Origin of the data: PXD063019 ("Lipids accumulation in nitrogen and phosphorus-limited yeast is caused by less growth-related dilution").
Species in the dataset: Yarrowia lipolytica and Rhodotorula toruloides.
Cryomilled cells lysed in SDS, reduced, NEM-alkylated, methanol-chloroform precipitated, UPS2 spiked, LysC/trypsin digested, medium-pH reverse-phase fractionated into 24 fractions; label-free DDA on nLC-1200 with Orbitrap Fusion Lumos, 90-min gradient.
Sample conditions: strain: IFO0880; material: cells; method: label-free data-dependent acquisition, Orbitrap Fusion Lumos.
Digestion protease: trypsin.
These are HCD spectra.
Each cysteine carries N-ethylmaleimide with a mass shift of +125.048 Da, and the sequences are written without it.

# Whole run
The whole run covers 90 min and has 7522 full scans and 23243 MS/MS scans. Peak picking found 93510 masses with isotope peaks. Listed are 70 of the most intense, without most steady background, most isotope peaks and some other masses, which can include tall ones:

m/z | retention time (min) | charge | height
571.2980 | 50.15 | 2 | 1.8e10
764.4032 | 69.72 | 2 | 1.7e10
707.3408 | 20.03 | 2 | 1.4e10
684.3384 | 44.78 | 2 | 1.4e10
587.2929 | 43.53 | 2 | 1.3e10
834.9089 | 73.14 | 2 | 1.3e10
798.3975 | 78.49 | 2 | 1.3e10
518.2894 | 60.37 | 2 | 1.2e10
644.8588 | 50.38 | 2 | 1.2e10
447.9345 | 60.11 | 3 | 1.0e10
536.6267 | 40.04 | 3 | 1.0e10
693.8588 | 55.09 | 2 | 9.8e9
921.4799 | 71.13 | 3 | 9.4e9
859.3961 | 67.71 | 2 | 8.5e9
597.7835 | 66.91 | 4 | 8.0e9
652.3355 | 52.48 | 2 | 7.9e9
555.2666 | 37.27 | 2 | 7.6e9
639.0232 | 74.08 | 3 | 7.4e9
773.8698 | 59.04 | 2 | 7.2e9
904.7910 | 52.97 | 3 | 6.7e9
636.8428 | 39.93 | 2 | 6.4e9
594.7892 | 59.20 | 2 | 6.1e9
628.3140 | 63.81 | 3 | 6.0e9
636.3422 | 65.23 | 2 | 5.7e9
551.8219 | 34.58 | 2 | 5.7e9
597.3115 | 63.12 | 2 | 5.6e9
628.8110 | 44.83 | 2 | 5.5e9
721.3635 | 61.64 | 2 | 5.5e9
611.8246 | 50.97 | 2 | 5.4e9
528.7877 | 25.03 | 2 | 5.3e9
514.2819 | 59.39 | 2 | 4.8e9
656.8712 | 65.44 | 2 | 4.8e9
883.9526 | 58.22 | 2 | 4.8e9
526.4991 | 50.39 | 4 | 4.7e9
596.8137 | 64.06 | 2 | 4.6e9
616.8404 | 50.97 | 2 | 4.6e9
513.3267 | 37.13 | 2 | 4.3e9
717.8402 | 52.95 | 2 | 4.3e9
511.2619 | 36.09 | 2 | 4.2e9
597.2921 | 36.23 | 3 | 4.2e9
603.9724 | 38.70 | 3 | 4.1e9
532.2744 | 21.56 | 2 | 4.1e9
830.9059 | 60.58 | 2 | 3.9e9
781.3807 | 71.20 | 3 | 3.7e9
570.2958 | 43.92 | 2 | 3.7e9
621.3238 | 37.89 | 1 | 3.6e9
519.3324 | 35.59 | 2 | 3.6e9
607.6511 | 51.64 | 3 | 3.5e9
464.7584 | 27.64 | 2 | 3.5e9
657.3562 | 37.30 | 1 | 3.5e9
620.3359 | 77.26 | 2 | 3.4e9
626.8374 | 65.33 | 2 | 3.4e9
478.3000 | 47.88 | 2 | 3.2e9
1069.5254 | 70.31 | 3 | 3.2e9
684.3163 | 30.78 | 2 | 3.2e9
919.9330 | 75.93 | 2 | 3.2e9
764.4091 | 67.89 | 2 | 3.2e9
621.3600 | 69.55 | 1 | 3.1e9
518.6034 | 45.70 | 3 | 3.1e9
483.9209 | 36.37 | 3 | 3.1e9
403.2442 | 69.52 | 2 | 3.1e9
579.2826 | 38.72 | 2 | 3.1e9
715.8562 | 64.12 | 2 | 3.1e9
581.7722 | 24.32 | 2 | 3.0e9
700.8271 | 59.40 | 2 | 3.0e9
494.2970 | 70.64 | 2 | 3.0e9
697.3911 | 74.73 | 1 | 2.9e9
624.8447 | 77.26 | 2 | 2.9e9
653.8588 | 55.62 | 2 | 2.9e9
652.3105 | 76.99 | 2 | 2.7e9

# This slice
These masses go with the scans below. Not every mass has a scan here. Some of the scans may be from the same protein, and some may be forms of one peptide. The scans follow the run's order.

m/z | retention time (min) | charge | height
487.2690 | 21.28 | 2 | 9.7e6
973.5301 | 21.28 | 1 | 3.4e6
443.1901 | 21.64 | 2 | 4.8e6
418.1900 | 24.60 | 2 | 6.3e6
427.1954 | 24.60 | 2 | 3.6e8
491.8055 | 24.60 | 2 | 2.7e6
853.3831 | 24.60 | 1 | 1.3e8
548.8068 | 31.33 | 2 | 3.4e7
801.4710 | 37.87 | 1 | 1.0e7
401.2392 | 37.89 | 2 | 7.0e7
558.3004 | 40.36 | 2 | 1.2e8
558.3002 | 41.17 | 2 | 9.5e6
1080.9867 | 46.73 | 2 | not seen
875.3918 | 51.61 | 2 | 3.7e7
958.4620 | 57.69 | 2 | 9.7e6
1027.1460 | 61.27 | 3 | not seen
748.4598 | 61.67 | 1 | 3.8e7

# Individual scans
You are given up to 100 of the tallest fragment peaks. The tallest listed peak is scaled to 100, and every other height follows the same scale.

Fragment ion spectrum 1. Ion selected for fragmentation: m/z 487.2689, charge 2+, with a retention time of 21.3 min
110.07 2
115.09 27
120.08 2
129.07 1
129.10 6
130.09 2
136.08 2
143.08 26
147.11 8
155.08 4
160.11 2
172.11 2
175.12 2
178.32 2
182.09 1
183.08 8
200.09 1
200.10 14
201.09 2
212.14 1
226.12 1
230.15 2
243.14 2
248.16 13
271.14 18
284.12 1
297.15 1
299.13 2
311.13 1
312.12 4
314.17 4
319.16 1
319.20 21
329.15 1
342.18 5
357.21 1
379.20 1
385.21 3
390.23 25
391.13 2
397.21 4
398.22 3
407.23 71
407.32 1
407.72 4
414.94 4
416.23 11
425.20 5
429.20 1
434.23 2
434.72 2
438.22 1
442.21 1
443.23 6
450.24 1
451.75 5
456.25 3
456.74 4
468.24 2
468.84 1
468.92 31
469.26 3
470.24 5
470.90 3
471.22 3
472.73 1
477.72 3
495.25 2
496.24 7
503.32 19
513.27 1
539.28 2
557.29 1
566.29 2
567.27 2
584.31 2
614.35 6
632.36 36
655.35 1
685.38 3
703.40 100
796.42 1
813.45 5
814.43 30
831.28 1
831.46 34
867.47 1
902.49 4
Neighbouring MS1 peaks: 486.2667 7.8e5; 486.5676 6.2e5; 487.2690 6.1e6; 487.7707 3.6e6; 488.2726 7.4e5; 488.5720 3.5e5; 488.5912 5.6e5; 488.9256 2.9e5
Proposed sequence: AAQAELAATK
P(correct): 99%
Other contenders: none found
Peaks accounted for: a2 = 115.09; y1-H2O = 129.10; y1-NH3 = 130.09; b2 = 143.08; y1 = 147.11; AQ-CO internal = 172.11; AE-H2O internal = 183.08; AQ internal = 200.10; AE internal = 201.09; y2-H2O = 230.15; a3 = 243.14; y2 = 248.16; b3 = 271.14; AEL internal = 314.17; y3 = 319.20; QAE internal = 329.15; b4 = 342.18; LAAT internal = 357.21; AELA internal = 385.21; y4 = 390.23; y8-H2O++ = 407.23; y8-NH3++ = 407.72; y8++ = 416.23; y9-NH3++ = 443.23; y9++ = 451.75; b5 = 471.22; y5 = 503.32; b6-H2O = 566.29; b6-NH3 = 567.27; b6 = 584.31; y6-H2O = 614.35; y6 = 632.36; b7 = 655.35; y7-H2O = 685.38; y7 = 703.40; y8-H2O = 813.45; y8-NH3 = 814.43; y8 = 831.46; y9 = 902.49

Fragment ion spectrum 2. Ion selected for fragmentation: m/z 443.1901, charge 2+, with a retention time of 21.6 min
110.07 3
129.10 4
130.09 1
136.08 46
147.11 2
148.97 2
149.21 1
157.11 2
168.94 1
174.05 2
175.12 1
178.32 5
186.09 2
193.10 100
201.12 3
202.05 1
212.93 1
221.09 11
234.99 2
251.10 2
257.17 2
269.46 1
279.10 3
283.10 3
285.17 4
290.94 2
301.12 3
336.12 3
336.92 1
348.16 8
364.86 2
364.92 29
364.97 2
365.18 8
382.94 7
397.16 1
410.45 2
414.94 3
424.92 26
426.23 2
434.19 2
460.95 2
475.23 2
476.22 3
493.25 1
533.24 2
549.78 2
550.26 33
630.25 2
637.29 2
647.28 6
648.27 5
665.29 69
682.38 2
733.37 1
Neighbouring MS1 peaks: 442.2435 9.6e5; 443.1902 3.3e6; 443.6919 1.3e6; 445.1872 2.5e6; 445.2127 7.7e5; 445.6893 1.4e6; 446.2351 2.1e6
Proposed sequence: GYDGQW(+31.99)K
P(correct): 90%
Other contenders: none found
Peaks accounted for: y1-H2O = 129.10; y1-NH3 = 130.09; Imm-Y = 136.08; y1 = 147.11; GQ internal = 186.09; a2 = 193.10; b2 = 221.09; YD-CO internal = 251.10; YD internal = 279.10; DGQ internal = 301.12; b3 = 336.12; y2-NH3 = 348.16; y2 = 365.18; p-H2O++ = 434.19; y3-H2O = 475.23; y3-NH3 = 476.22; y3 = 493.25; y4-NH3 = 533.24; y4 = 550.26; y5-H2O = 647.28; y5-NH3 = 648.27; y5 = 665.29

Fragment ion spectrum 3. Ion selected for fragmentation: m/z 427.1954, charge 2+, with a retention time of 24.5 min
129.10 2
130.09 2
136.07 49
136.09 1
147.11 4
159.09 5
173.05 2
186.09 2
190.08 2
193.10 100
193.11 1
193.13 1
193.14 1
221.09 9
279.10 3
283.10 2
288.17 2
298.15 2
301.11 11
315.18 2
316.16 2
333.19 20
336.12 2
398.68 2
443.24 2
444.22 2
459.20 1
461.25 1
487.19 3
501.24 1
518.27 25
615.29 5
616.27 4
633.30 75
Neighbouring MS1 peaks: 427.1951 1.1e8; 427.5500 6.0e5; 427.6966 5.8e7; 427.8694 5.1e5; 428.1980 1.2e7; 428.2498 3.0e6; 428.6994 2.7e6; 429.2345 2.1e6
Compared with scan 2, the neutral mass is about 31.99 Da lighter. Shared peaks include that scan's b2, b3 and y1. Shifted by that mass: scan 2's y2 to 333.19, y3 to 461.25, y4 to 518.27, y5 to 633.30.
Proposed sequence: GYDGQWK
P(correct): 99%
Other contenders: none found
Peaks accounted for: y1-H2O = 129.10; y1-NH3 = 130.09; Imm-Y = 136.07; y1 = 147.11; Imm-W = 159.09; DG internal = 173.05; GQ internal = 186.09; a2 = 193.10; b2 = 221.09; YD internal = 279.10; DGQ internal = 301.11; y2-H2O = 315.18; y2-NH3 = 316.16; y2 = 333.19; b3 = 336.12; y6++ = 398.68; y3-H2O = 443.24; y3-NH3 = 444.22; y3 = 461.25; DGQW internal = 487.19; y4-NH3 = 501.24; y4 = 518.27; y5-H2O = 615.29; y5-NH3 = 616.27; y5 = 633.30

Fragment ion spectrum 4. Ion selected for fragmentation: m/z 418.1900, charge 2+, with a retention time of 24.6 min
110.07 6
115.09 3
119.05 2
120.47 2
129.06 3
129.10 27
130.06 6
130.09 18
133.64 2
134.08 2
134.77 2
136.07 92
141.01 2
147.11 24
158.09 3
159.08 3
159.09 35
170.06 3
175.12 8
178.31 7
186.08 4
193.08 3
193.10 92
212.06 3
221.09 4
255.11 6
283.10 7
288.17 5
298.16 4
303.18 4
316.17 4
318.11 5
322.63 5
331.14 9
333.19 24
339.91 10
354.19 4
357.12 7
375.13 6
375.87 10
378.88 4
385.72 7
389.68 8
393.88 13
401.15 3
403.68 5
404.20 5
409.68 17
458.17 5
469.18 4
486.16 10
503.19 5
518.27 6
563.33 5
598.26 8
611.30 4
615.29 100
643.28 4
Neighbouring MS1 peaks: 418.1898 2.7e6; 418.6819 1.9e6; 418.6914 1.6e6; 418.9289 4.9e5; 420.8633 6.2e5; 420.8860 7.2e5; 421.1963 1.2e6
Relative to scan 3, this peptide measures about 18.01 Da lighter. The peaks in common include scan 3's b2, y1, y2 and y4. Shifted by that mass, divided by the ion's charge: scan 3's b3 to 318.11, y5 to 615.29, y6++ to 389.68.
Proposed sequence: GYD(-18.01)GQWK
P(correct): 90%
Other contenders: none found
Peaks accounted for: y1-H2O = 129.10; y1-NH3 = 130.09; Imm-Y = 136.07; y1 = 147.11; GQ-CO internal = 158.09; Imm-W = 159.09; GQ internal = 186.08; a2 = 193.10; b2 = 221.09; D(-18.01)GQ internal = 283.10; y2-NH3 = 316.17; b3 = 318.11; y2 = 333.19; b4-H2O = 357.12; b4 = 375.13; y6++ = 389.68; p-NH3++ = 409.68; D(-18.01)GQW internal = 469.18; b5-NH3 = 486.16; b5 = 503.19; y4 = 518.27; y5-NH3 = 598.26; y5 = 615.29

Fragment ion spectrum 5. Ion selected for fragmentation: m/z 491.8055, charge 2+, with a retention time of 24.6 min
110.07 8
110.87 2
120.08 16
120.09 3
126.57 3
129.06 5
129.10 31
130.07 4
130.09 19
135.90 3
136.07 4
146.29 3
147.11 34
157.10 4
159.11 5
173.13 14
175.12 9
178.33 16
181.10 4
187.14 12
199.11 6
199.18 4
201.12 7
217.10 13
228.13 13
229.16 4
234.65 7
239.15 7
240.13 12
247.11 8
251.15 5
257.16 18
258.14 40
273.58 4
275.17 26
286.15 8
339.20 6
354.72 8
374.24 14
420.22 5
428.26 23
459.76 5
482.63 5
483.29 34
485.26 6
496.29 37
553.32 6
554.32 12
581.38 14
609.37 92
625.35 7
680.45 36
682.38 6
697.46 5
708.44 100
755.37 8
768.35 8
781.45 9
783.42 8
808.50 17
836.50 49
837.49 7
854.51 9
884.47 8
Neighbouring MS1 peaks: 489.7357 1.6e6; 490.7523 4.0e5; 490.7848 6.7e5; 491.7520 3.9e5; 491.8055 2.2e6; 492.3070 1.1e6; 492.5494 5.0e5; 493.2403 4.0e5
Proposed sequence: REPIIVQK
P(correct): 98%
Other contenders: none found
Peaks accounted for: y1-H2O = 129.10; y1-NH3 = 130.09; y1 = 147.11; VQ internal = 228.13; b4-NH3++ = 240.13; y2-H2O = 257.16; y2-NH3 = 258.14; y2 = 275.17; b2 = 286.15; b6++ = 354.72; y3 = 374.24; p-NH3++ = 483.29; b4 = 496.29; a5 = 581.38; b5 = 609.37; y6-NH3 = 680.45; y6 = 697.46; b6 = 708.44; y7-H2O = 808.50; b7 = 836.50

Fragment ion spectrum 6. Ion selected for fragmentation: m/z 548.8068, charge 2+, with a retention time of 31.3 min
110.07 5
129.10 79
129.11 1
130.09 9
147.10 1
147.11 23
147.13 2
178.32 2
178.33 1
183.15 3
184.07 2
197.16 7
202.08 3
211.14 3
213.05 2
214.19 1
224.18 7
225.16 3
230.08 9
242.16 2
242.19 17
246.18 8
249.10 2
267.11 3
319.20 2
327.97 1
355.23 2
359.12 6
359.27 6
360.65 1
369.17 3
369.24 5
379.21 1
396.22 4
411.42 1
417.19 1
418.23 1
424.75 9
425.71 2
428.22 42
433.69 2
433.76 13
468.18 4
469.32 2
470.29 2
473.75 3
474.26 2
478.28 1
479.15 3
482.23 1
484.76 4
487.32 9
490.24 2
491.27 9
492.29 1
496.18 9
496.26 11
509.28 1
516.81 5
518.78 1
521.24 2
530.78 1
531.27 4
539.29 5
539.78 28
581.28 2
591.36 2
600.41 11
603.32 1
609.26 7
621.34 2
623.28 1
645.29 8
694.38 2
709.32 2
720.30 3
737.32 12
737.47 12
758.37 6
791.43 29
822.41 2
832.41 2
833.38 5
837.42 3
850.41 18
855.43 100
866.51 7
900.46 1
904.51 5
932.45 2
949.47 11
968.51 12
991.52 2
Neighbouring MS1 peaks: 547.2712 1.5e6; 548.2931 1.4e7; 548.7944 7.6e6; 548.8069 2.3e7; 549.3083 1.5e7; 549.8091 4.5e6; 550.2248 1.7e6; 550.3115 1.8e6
Proposed sequence: KLPLYM(+15.99)STK
P(correct): 99%
Other contenders: none found
Peaks accounted for: y1-H2O = 129.10; y1-NH3 = 130.09; y1 = 147.11; a2 = 214.19; b2-H2O = 224.18; b2-NH3 = 225.16; b2 = 242.19; y7-CH4SO++ = 396.22; y4-CH4SO = 418.23; y7++ = 428.22; y4 = 482.23; y8++ = 484.76; p-CH4SO++ = 516.81; PLYM(+15.99) internal = 521.24; y5 = 645.29; y6-CH4SO = 694.38; PLYM(+15.99)ST internal = 709.32; y6 = 758.37; y7-CH4SO = 791.43; y7-H2O = 837.42; y7 = 855.43; y8-CH4SO = 904.51; y8 = 968.51
Likely co-fragmented peptide: NDEHIQLVK (2+), giving b2 = 230.08; y2 = 246.18; b3 = 359.12; y3 = 359.27; y4 = 487.32; b4 = 496.18; y5 = 600.41; b5 = 609.26; b6 = 737.32; y6 = 737.47; b7 = 850.41; y7 = 866.51; b8 = 949.47

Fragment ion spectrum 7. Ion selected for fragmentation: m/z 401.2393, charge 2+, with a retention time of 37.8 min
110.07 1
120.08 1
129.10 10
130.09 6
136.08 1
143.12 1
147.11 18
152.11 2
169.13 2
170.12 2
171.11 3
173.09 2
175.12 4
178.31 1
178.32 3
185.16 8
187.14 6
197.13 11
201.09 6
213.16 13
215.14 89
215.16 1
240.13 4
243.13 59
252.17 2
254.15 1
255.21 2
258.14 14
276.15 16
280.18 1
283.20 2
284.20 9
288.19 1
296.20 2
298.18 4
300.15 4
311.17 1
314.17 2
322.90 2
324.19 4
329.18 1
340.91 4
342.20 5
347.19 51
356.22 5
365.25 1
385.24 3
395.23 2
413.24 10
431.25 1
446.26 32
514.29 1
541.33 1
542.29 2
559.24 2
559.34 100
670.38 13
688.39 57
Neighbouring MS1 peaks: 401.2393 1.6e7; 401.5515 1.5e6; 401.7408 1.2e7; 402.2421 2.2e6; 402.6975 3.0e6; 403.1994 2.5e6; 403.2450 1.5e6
Proposed sequence: LELVAEK
P(correct): 99%
Other contenders: none found
Peaks accounted for: y1-H2O = 129.10; y1-NH3 = 130.09; VA-CO internal = 143.12; y1 = 147.11; VA internal = 171.11; AE-CO internal = 173.09; LV-CO internal = 185.16; AE internal = 201.09; LV internal = 213.16; a2 = 215.14; b2 = 243.13; y2-H2O = 258.14; y2 = 276.15; y5++ = 280.18; LVA internal = 284.20; VAE internal = 300.15; ELV-H2O internal = 324.19; y3-H2O = 329.18; ELV internal = 342.20; y3 = 347.19; b3 = 356.22; ELVA internal = 413.24; y4 = 446.26; y5-H2O = 541.33; y5 = 559.34; y6-H2O = 670.38; y6 = 688.39

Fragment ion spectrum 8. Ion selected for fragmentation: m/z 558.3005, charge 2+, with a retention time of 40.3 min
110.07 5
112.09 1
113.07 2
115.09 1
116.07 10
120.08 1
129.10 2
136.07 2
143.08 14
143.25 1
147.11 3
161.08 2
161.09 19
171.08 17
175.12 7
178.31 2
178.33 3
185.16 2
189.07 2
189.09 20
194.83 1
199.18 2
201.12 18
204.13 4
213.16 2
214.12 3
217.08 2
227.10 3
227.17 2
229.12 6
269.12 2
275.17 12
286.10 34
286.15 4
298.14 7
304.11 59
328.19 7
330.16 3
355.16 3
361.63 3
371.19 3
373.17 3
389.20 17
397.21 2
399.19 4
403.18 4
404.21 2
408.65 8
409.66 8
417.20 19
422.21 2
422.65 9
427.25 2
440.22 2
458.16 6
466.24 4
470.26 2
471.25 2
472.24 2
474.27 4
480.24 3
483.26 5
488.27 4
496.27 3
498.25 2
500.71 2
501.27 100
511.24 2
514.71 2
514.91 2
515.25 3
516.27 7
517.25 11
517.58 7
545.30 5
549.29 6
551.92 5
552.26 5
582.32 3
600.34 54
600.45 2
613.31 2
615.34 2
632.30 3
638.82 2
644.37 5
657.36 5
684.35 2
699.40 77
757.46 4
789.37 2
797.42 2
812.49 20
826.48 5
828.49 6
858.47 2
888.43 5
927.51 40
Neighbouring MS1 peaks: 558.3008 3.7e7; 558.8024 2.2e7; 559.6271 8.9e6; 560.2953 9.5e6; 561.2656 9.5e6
Proposed sequence: STDIVVPEAGK
P(correct): 99%
Other contenders: none found
Peaks accounted for: y1-H2O = 129.10; y1 = 147.11; a2 = 161.09; b2-H2O = 171.08; IV-CO internal = 185.16; b2 = 189.09; DI-CO internal = 201.12; y2 = 204.13; IV internal = 213.16; TD internal = 217.08; PE internal = 227.10; DI internal = 229.12; y3 = 275.17; b3-H2O = 286.10; PEA internal = 298.14; b3 = 304.11; DIV internal = 328.19; TDI internal = 330.16; PEAG internal = 355.16; a4 = 389.20; VPEA internal = 397.21; b4-H2O = 399.19; y4 = 404.21; b4 = 417.20; DIVV internal = 427.25; y5-H2O = 483.26; a5 = 488.27; b5-H2O = 498.25; y5 = 501.27; b5 = 516.27; p-H2O++ = 549.29; y6-H2O = 582.32; y6 = 600.34; y7 = 699.40; y8 = 812.49; y9 = 927.51

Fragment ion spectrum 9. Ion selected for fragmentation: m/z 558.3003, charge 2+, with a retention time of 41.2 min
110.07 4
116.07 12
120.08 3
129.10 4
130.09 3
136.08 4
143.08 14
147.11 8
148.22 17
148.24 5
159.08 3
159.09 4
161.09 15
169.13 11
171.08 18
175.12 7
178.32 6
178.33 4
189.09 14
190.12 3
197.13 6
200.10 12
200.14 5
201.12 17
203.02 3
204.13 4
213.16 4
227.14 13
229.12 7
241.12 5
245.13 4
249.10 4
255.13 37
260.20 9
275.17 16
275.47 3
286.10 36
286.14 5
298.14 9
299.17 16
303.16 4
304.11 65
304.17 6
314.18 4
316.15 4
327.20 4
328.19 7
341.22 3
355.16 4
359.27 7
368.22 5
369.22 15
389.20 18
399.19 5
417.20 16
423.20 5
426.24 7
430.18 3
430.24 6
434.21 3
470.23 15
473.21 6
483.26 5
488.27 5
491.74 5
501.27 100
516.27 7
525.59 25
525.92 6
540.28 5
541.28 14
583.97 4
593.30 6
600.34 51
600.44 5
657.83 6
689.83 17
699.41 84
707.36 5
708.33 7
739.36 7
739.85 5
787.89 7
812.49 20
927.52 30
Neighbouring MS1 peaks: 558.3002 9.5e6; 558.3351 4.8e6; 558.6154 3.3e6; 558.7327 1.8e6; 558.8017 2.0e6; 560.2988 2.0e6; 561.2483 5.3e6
The same precursor as scan 8. Recurring here: that scan's y1, y2, y3, y5, y6, y7, y8 and y9.
Proposed sequence: STDIVVPEAGK
P(correct): 99%
Other contenders: none found
Peaks accounted for: y1-H2O = 129.10; y1-NH3 = 130.09; y1 = 147.11; a2 = 161.09; VP-CO internal = 169.13; b2-H2O = 171.08; b2 = 189.09; VP internal = 197.13; DI-CO internal = 201.12; y2 = 204.13; IV internal = 213.16; DI internal = 229.12; y3 = 275.17; b3-H2O = 286.10; PEA internal = 298.14; b3 = 304.11; DIV internal = 328.19; PEAG internal = 355.16; a4 = 389.20; b4-H2O = 399.19; b4 = 417.20; y5-H2O = 483.26; y5 = 501.27; b5 = 516.27; y6 = 600.34; y7 = 699.41; y8 = 812.49; y9 = 927.52

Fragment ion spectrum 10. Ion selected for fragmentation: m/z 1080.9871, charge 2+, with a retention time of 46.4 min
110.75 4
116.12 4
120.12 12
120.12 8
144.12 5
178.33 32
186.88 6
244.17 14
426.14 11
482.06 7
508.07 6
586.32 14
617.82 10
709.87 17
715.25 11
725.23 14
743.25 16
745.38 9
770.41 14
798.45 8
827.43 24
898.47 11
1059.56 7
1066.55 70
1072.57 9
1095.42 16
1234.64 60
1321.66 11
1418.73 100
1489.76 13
Proposed sequence: CAGSCAPSPAPAAGPSPSSAPK
P(correct): 90%
Other contenders: none found
Peaks accounted for: y2 = 244.17; b4-H2O = 426.14; y6 = 586.32; y14++ = 617.82; y16++ = 709.87; a6 = 715.25; b6-H2O = 725.23; b6 = 743.25; y17++ = 745.38; y8 = 770.41; y9 = 827.43; y10 = 898.47; y12 = 1066.55; b10 = 1095.42; y14 = 1234.64; y15 = 1321.66; y16 = 1418.73; y17 = 1489.76

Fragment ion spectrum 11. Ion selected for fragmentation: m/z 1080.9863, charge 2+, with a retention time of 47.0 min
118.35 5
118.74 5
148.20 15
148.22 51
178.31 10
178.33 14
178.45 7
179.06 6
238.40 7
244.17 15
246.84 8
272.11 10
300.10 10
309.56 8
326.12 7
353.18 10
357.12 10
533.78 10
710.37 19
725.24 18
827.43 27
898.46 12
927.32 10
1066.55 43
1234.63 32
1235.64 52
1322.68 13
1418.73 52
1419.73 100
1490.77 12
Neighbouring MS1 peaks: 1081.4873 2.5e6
The same precursor as scan 10. Shared peaks include scan 10's y2, y9, y10, y12, y14 and y16.
Proposed sequence: CAGSCAPSPAPAAGPSPSSAPK
P(correct): 90%
Other contenders: none found
Peaks accounted for: y2 = 244.17; a2 = 272.11; b2 = 300.10; APSP internal = 353.18; b3 = 357.12; y12++ = 533.78; b6-H2O = 725.24; y9 = 827.43; y10 = 898.46; b8 = 927.32; y12 = 1066.55; y14 = 1234.63; y16 = 1418.73

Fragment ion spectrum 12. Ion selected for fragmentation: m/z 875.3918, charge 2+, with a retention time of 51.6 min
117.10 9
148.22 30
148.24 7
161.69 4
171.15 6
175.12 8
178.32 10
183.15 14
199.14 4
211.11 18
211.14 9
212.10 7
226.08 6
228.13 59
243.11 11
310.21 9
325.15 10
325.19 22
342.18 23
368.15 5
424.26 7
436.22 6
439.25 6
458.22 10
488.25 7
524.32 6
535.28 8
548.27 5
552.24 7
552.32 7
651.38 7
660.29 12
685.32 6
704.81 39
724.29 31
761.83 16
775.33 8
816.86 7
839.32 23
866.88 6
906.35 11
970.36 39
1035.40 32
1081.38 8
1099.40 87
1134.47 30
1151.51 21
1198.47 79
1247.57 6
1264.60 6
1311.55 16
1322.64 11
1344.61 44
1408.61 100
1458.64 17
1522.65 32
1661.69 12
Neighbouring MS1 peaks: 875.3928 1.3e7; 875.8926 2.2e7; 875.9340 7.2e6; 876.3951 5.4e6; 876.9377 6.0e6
Proposed sequence: VQNPIVEMDGDEM(+15.99)TR
P(correct): 99%
Other contenders: none found
Peaks accounted for: y1 = 175.12; PI-CO internal = 183.15; b2-NH3 = 211.11; PI internal = 211.14; NP internal = 212.10; b2 = 228.13; QN internal = 243.11; PIV internal = 310.21; b3-NH3 = 325.15; NPI internal = 325.19; b3 = 342.18; NPIV internal = 424.26; PIVE internal = 439.25; b6 = 651.38; y6-CH4SO = 660.29; y12++ = 704.81; y6 = 724.29; y13++ = 761.83; y7 = 839.32; p-NH3++ = 866.88; y8 = 970.36; y9-CH4SO = 1035.40; y9-H2O = 1081.38; y9 = 1099.40; y10-CH4SO = 1134.47; y10 = 1198.47; y11 = 1311.55; y12-CH4SO = 1344.61; y12 = 1408.61; y13-CH4SO = 1458.64; y13 = 1522.65

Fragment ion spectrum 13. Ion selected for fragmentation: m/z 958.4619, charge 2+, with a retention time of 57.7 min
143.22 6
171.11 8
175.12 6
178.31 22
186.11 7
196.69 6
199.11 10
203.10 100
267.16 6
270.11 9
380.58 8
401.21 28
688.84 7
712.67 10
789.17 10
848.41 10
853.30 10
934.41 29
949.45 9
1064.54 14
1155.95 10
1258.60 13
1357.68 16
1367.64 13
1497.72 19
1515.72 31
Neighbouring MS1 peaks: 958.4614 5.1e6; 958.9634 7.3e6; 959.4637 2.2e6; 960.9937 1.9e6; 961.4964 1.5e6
Proposed sequence: EYNGAVHYPINVGTPTPS
P(correct): 90%
Other contenders: none found
Peaks accounted for: AV internal = 171.11; TP internal = 199.11; y2 = 203.10; y4 = 401.21; b16-H2O++ = 848.41; b8 = 934.41; p-H2O++ = 949.45; b11 = 1258.60; b12 = 1357.68; b14-H2O = 1497.72; b14 = 1515.72

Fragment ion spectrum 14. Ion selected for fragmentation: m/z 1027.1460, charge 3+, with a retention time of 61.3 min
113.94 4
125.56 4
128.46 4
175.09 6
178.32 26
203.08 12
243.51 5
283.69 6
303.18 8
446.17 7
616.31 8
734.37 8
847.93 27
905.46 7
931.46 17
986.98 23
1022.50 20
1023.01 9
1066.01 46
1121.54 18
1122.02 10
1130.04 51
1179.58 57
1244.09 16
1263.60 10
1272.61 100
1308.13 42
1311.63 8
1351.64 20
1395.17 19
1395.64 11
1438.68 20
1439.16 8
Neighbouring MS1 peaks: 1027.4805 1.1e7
Proposed sequence: MASSSAGEVQSAYDNLRPAPDMAISPEQR picked at isotope +1
P(correct): 99%
Other contenders: none found
Peaks accounted for: a2 = 175.09; b2 = 203.08; y2 = 303.18; b5-H2O = 446.17; y5 = 616.31; y13++ = 734.37; y15++ = 847.93; y16++ = 905.46; y8 = 931.46; y17++ = 986.98; y18++ = 1022.50; y19++ = 1066.01; y20-NH3++ = 1121.54; y20++ = 1130.04; y21++ = 1179.58; y22++ = 1244.09; y23-H2O++ = 1263.60; y23++ = 1272.61; y24++ = 1308.13; y12 = 1311.63; y25++ = 1351.64; y26++ = 1395.17; y27++ = 1438.68

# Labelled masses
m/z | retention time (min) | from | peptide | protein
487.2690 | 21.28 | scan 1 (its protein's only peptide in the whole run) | AAQAELAATK | Synaptobrevin homolog YKT6 (A0A061ALR9) (rests on one peptide)
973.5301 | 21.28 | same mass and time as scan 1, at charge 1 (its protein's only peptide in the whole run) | AAQAELAATK | Synaptobrevin homolog YKT6 (A0A061ALR9) (rests on one peptide)
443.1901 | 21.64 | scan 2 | GYDGQW(+31.99)K | isocitrate dehydrogenase (NADP(+)) (A0A0K3CMN9)
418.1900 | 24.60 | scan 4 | GYD(-18.01)GQWK | isocitrate dehydrogenase (NADP(+)) (A0A0K3CMN9)
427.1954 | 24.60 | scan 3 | GYDGQWK | isocitrate dehydrogenase (NADP(+)) (A0A0K3CMN9)
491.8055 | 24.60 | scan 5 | REPIIVQK | isocitrate dehydrogenase (NADP(+)) (A0A0K3CMN9)
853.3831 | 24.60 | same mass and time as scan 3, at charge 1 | GYDGQWK | isocitrate dehydrogenase (NADP(+)) (A0A0K3CMN9)
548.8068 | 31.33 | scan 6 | KLPLYM(+15.99)STK | isocitrate dehydrogenase (NADP(+)) (A0A0K3CMN9)
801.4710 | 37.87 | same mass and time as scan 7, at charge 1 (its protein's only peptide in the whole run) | LELVAEK | dynamin GTPase (A0A0K3CRS7) (rests on one peptide)
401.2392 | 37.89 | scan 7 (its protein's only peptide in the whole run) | LELVAEK | dynamin GTPase (A0A0K3CRS7) (rests on one peptide)
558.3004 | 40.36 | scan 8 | STDIVVPEAGK | isocitrate dehydrogenase (NADP(+)) (A0A0K3CMN9)
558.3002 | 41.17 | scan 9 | STDIVVPEAGK | isocitrate dehydrogenase (NADP(+)) (A0A0K3CMN9)
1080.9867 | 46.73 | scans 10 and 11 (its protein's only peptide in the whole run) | CAGSCAPSPAPAAGPSPSSAPK | a variant or close relative of AarF domain-containing kinase (A0A511K9Y4) (rests on one peptide)
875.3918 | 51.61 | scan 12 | VQNPIVEMDGDEM(+15.99)TR | isocitrate dehydrogenase (NADP(+)) (A0A0K3CMN9)
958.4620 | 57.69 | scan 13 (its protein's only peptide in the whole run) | EYNGAVHYPINVGTPTPS | poly(A)-specific ribonuclease (A0A511KFN5) (rests on one peptide)
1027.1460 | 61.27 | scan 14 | MASSSAGEVQSAYDNLRPAPDMAISPEQR picked at isotope +1 | isocitrate dehydrogenase (NADP(+)) (A0A0K3CMN9)
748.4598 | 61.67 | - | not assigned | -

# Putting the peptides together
- Scans 2, 3, 4, 5, 6, 8, 9, 12 and 14: 6 peptides of isocitrate dehydrogenase (NADP(+)) (FGENESH: predicted gene_15.66, A0A0K3CMN9). These scans cover residues 81-109, 112-126, 215-222, 247-257, 310-318 and 324-330 of its 522 residues.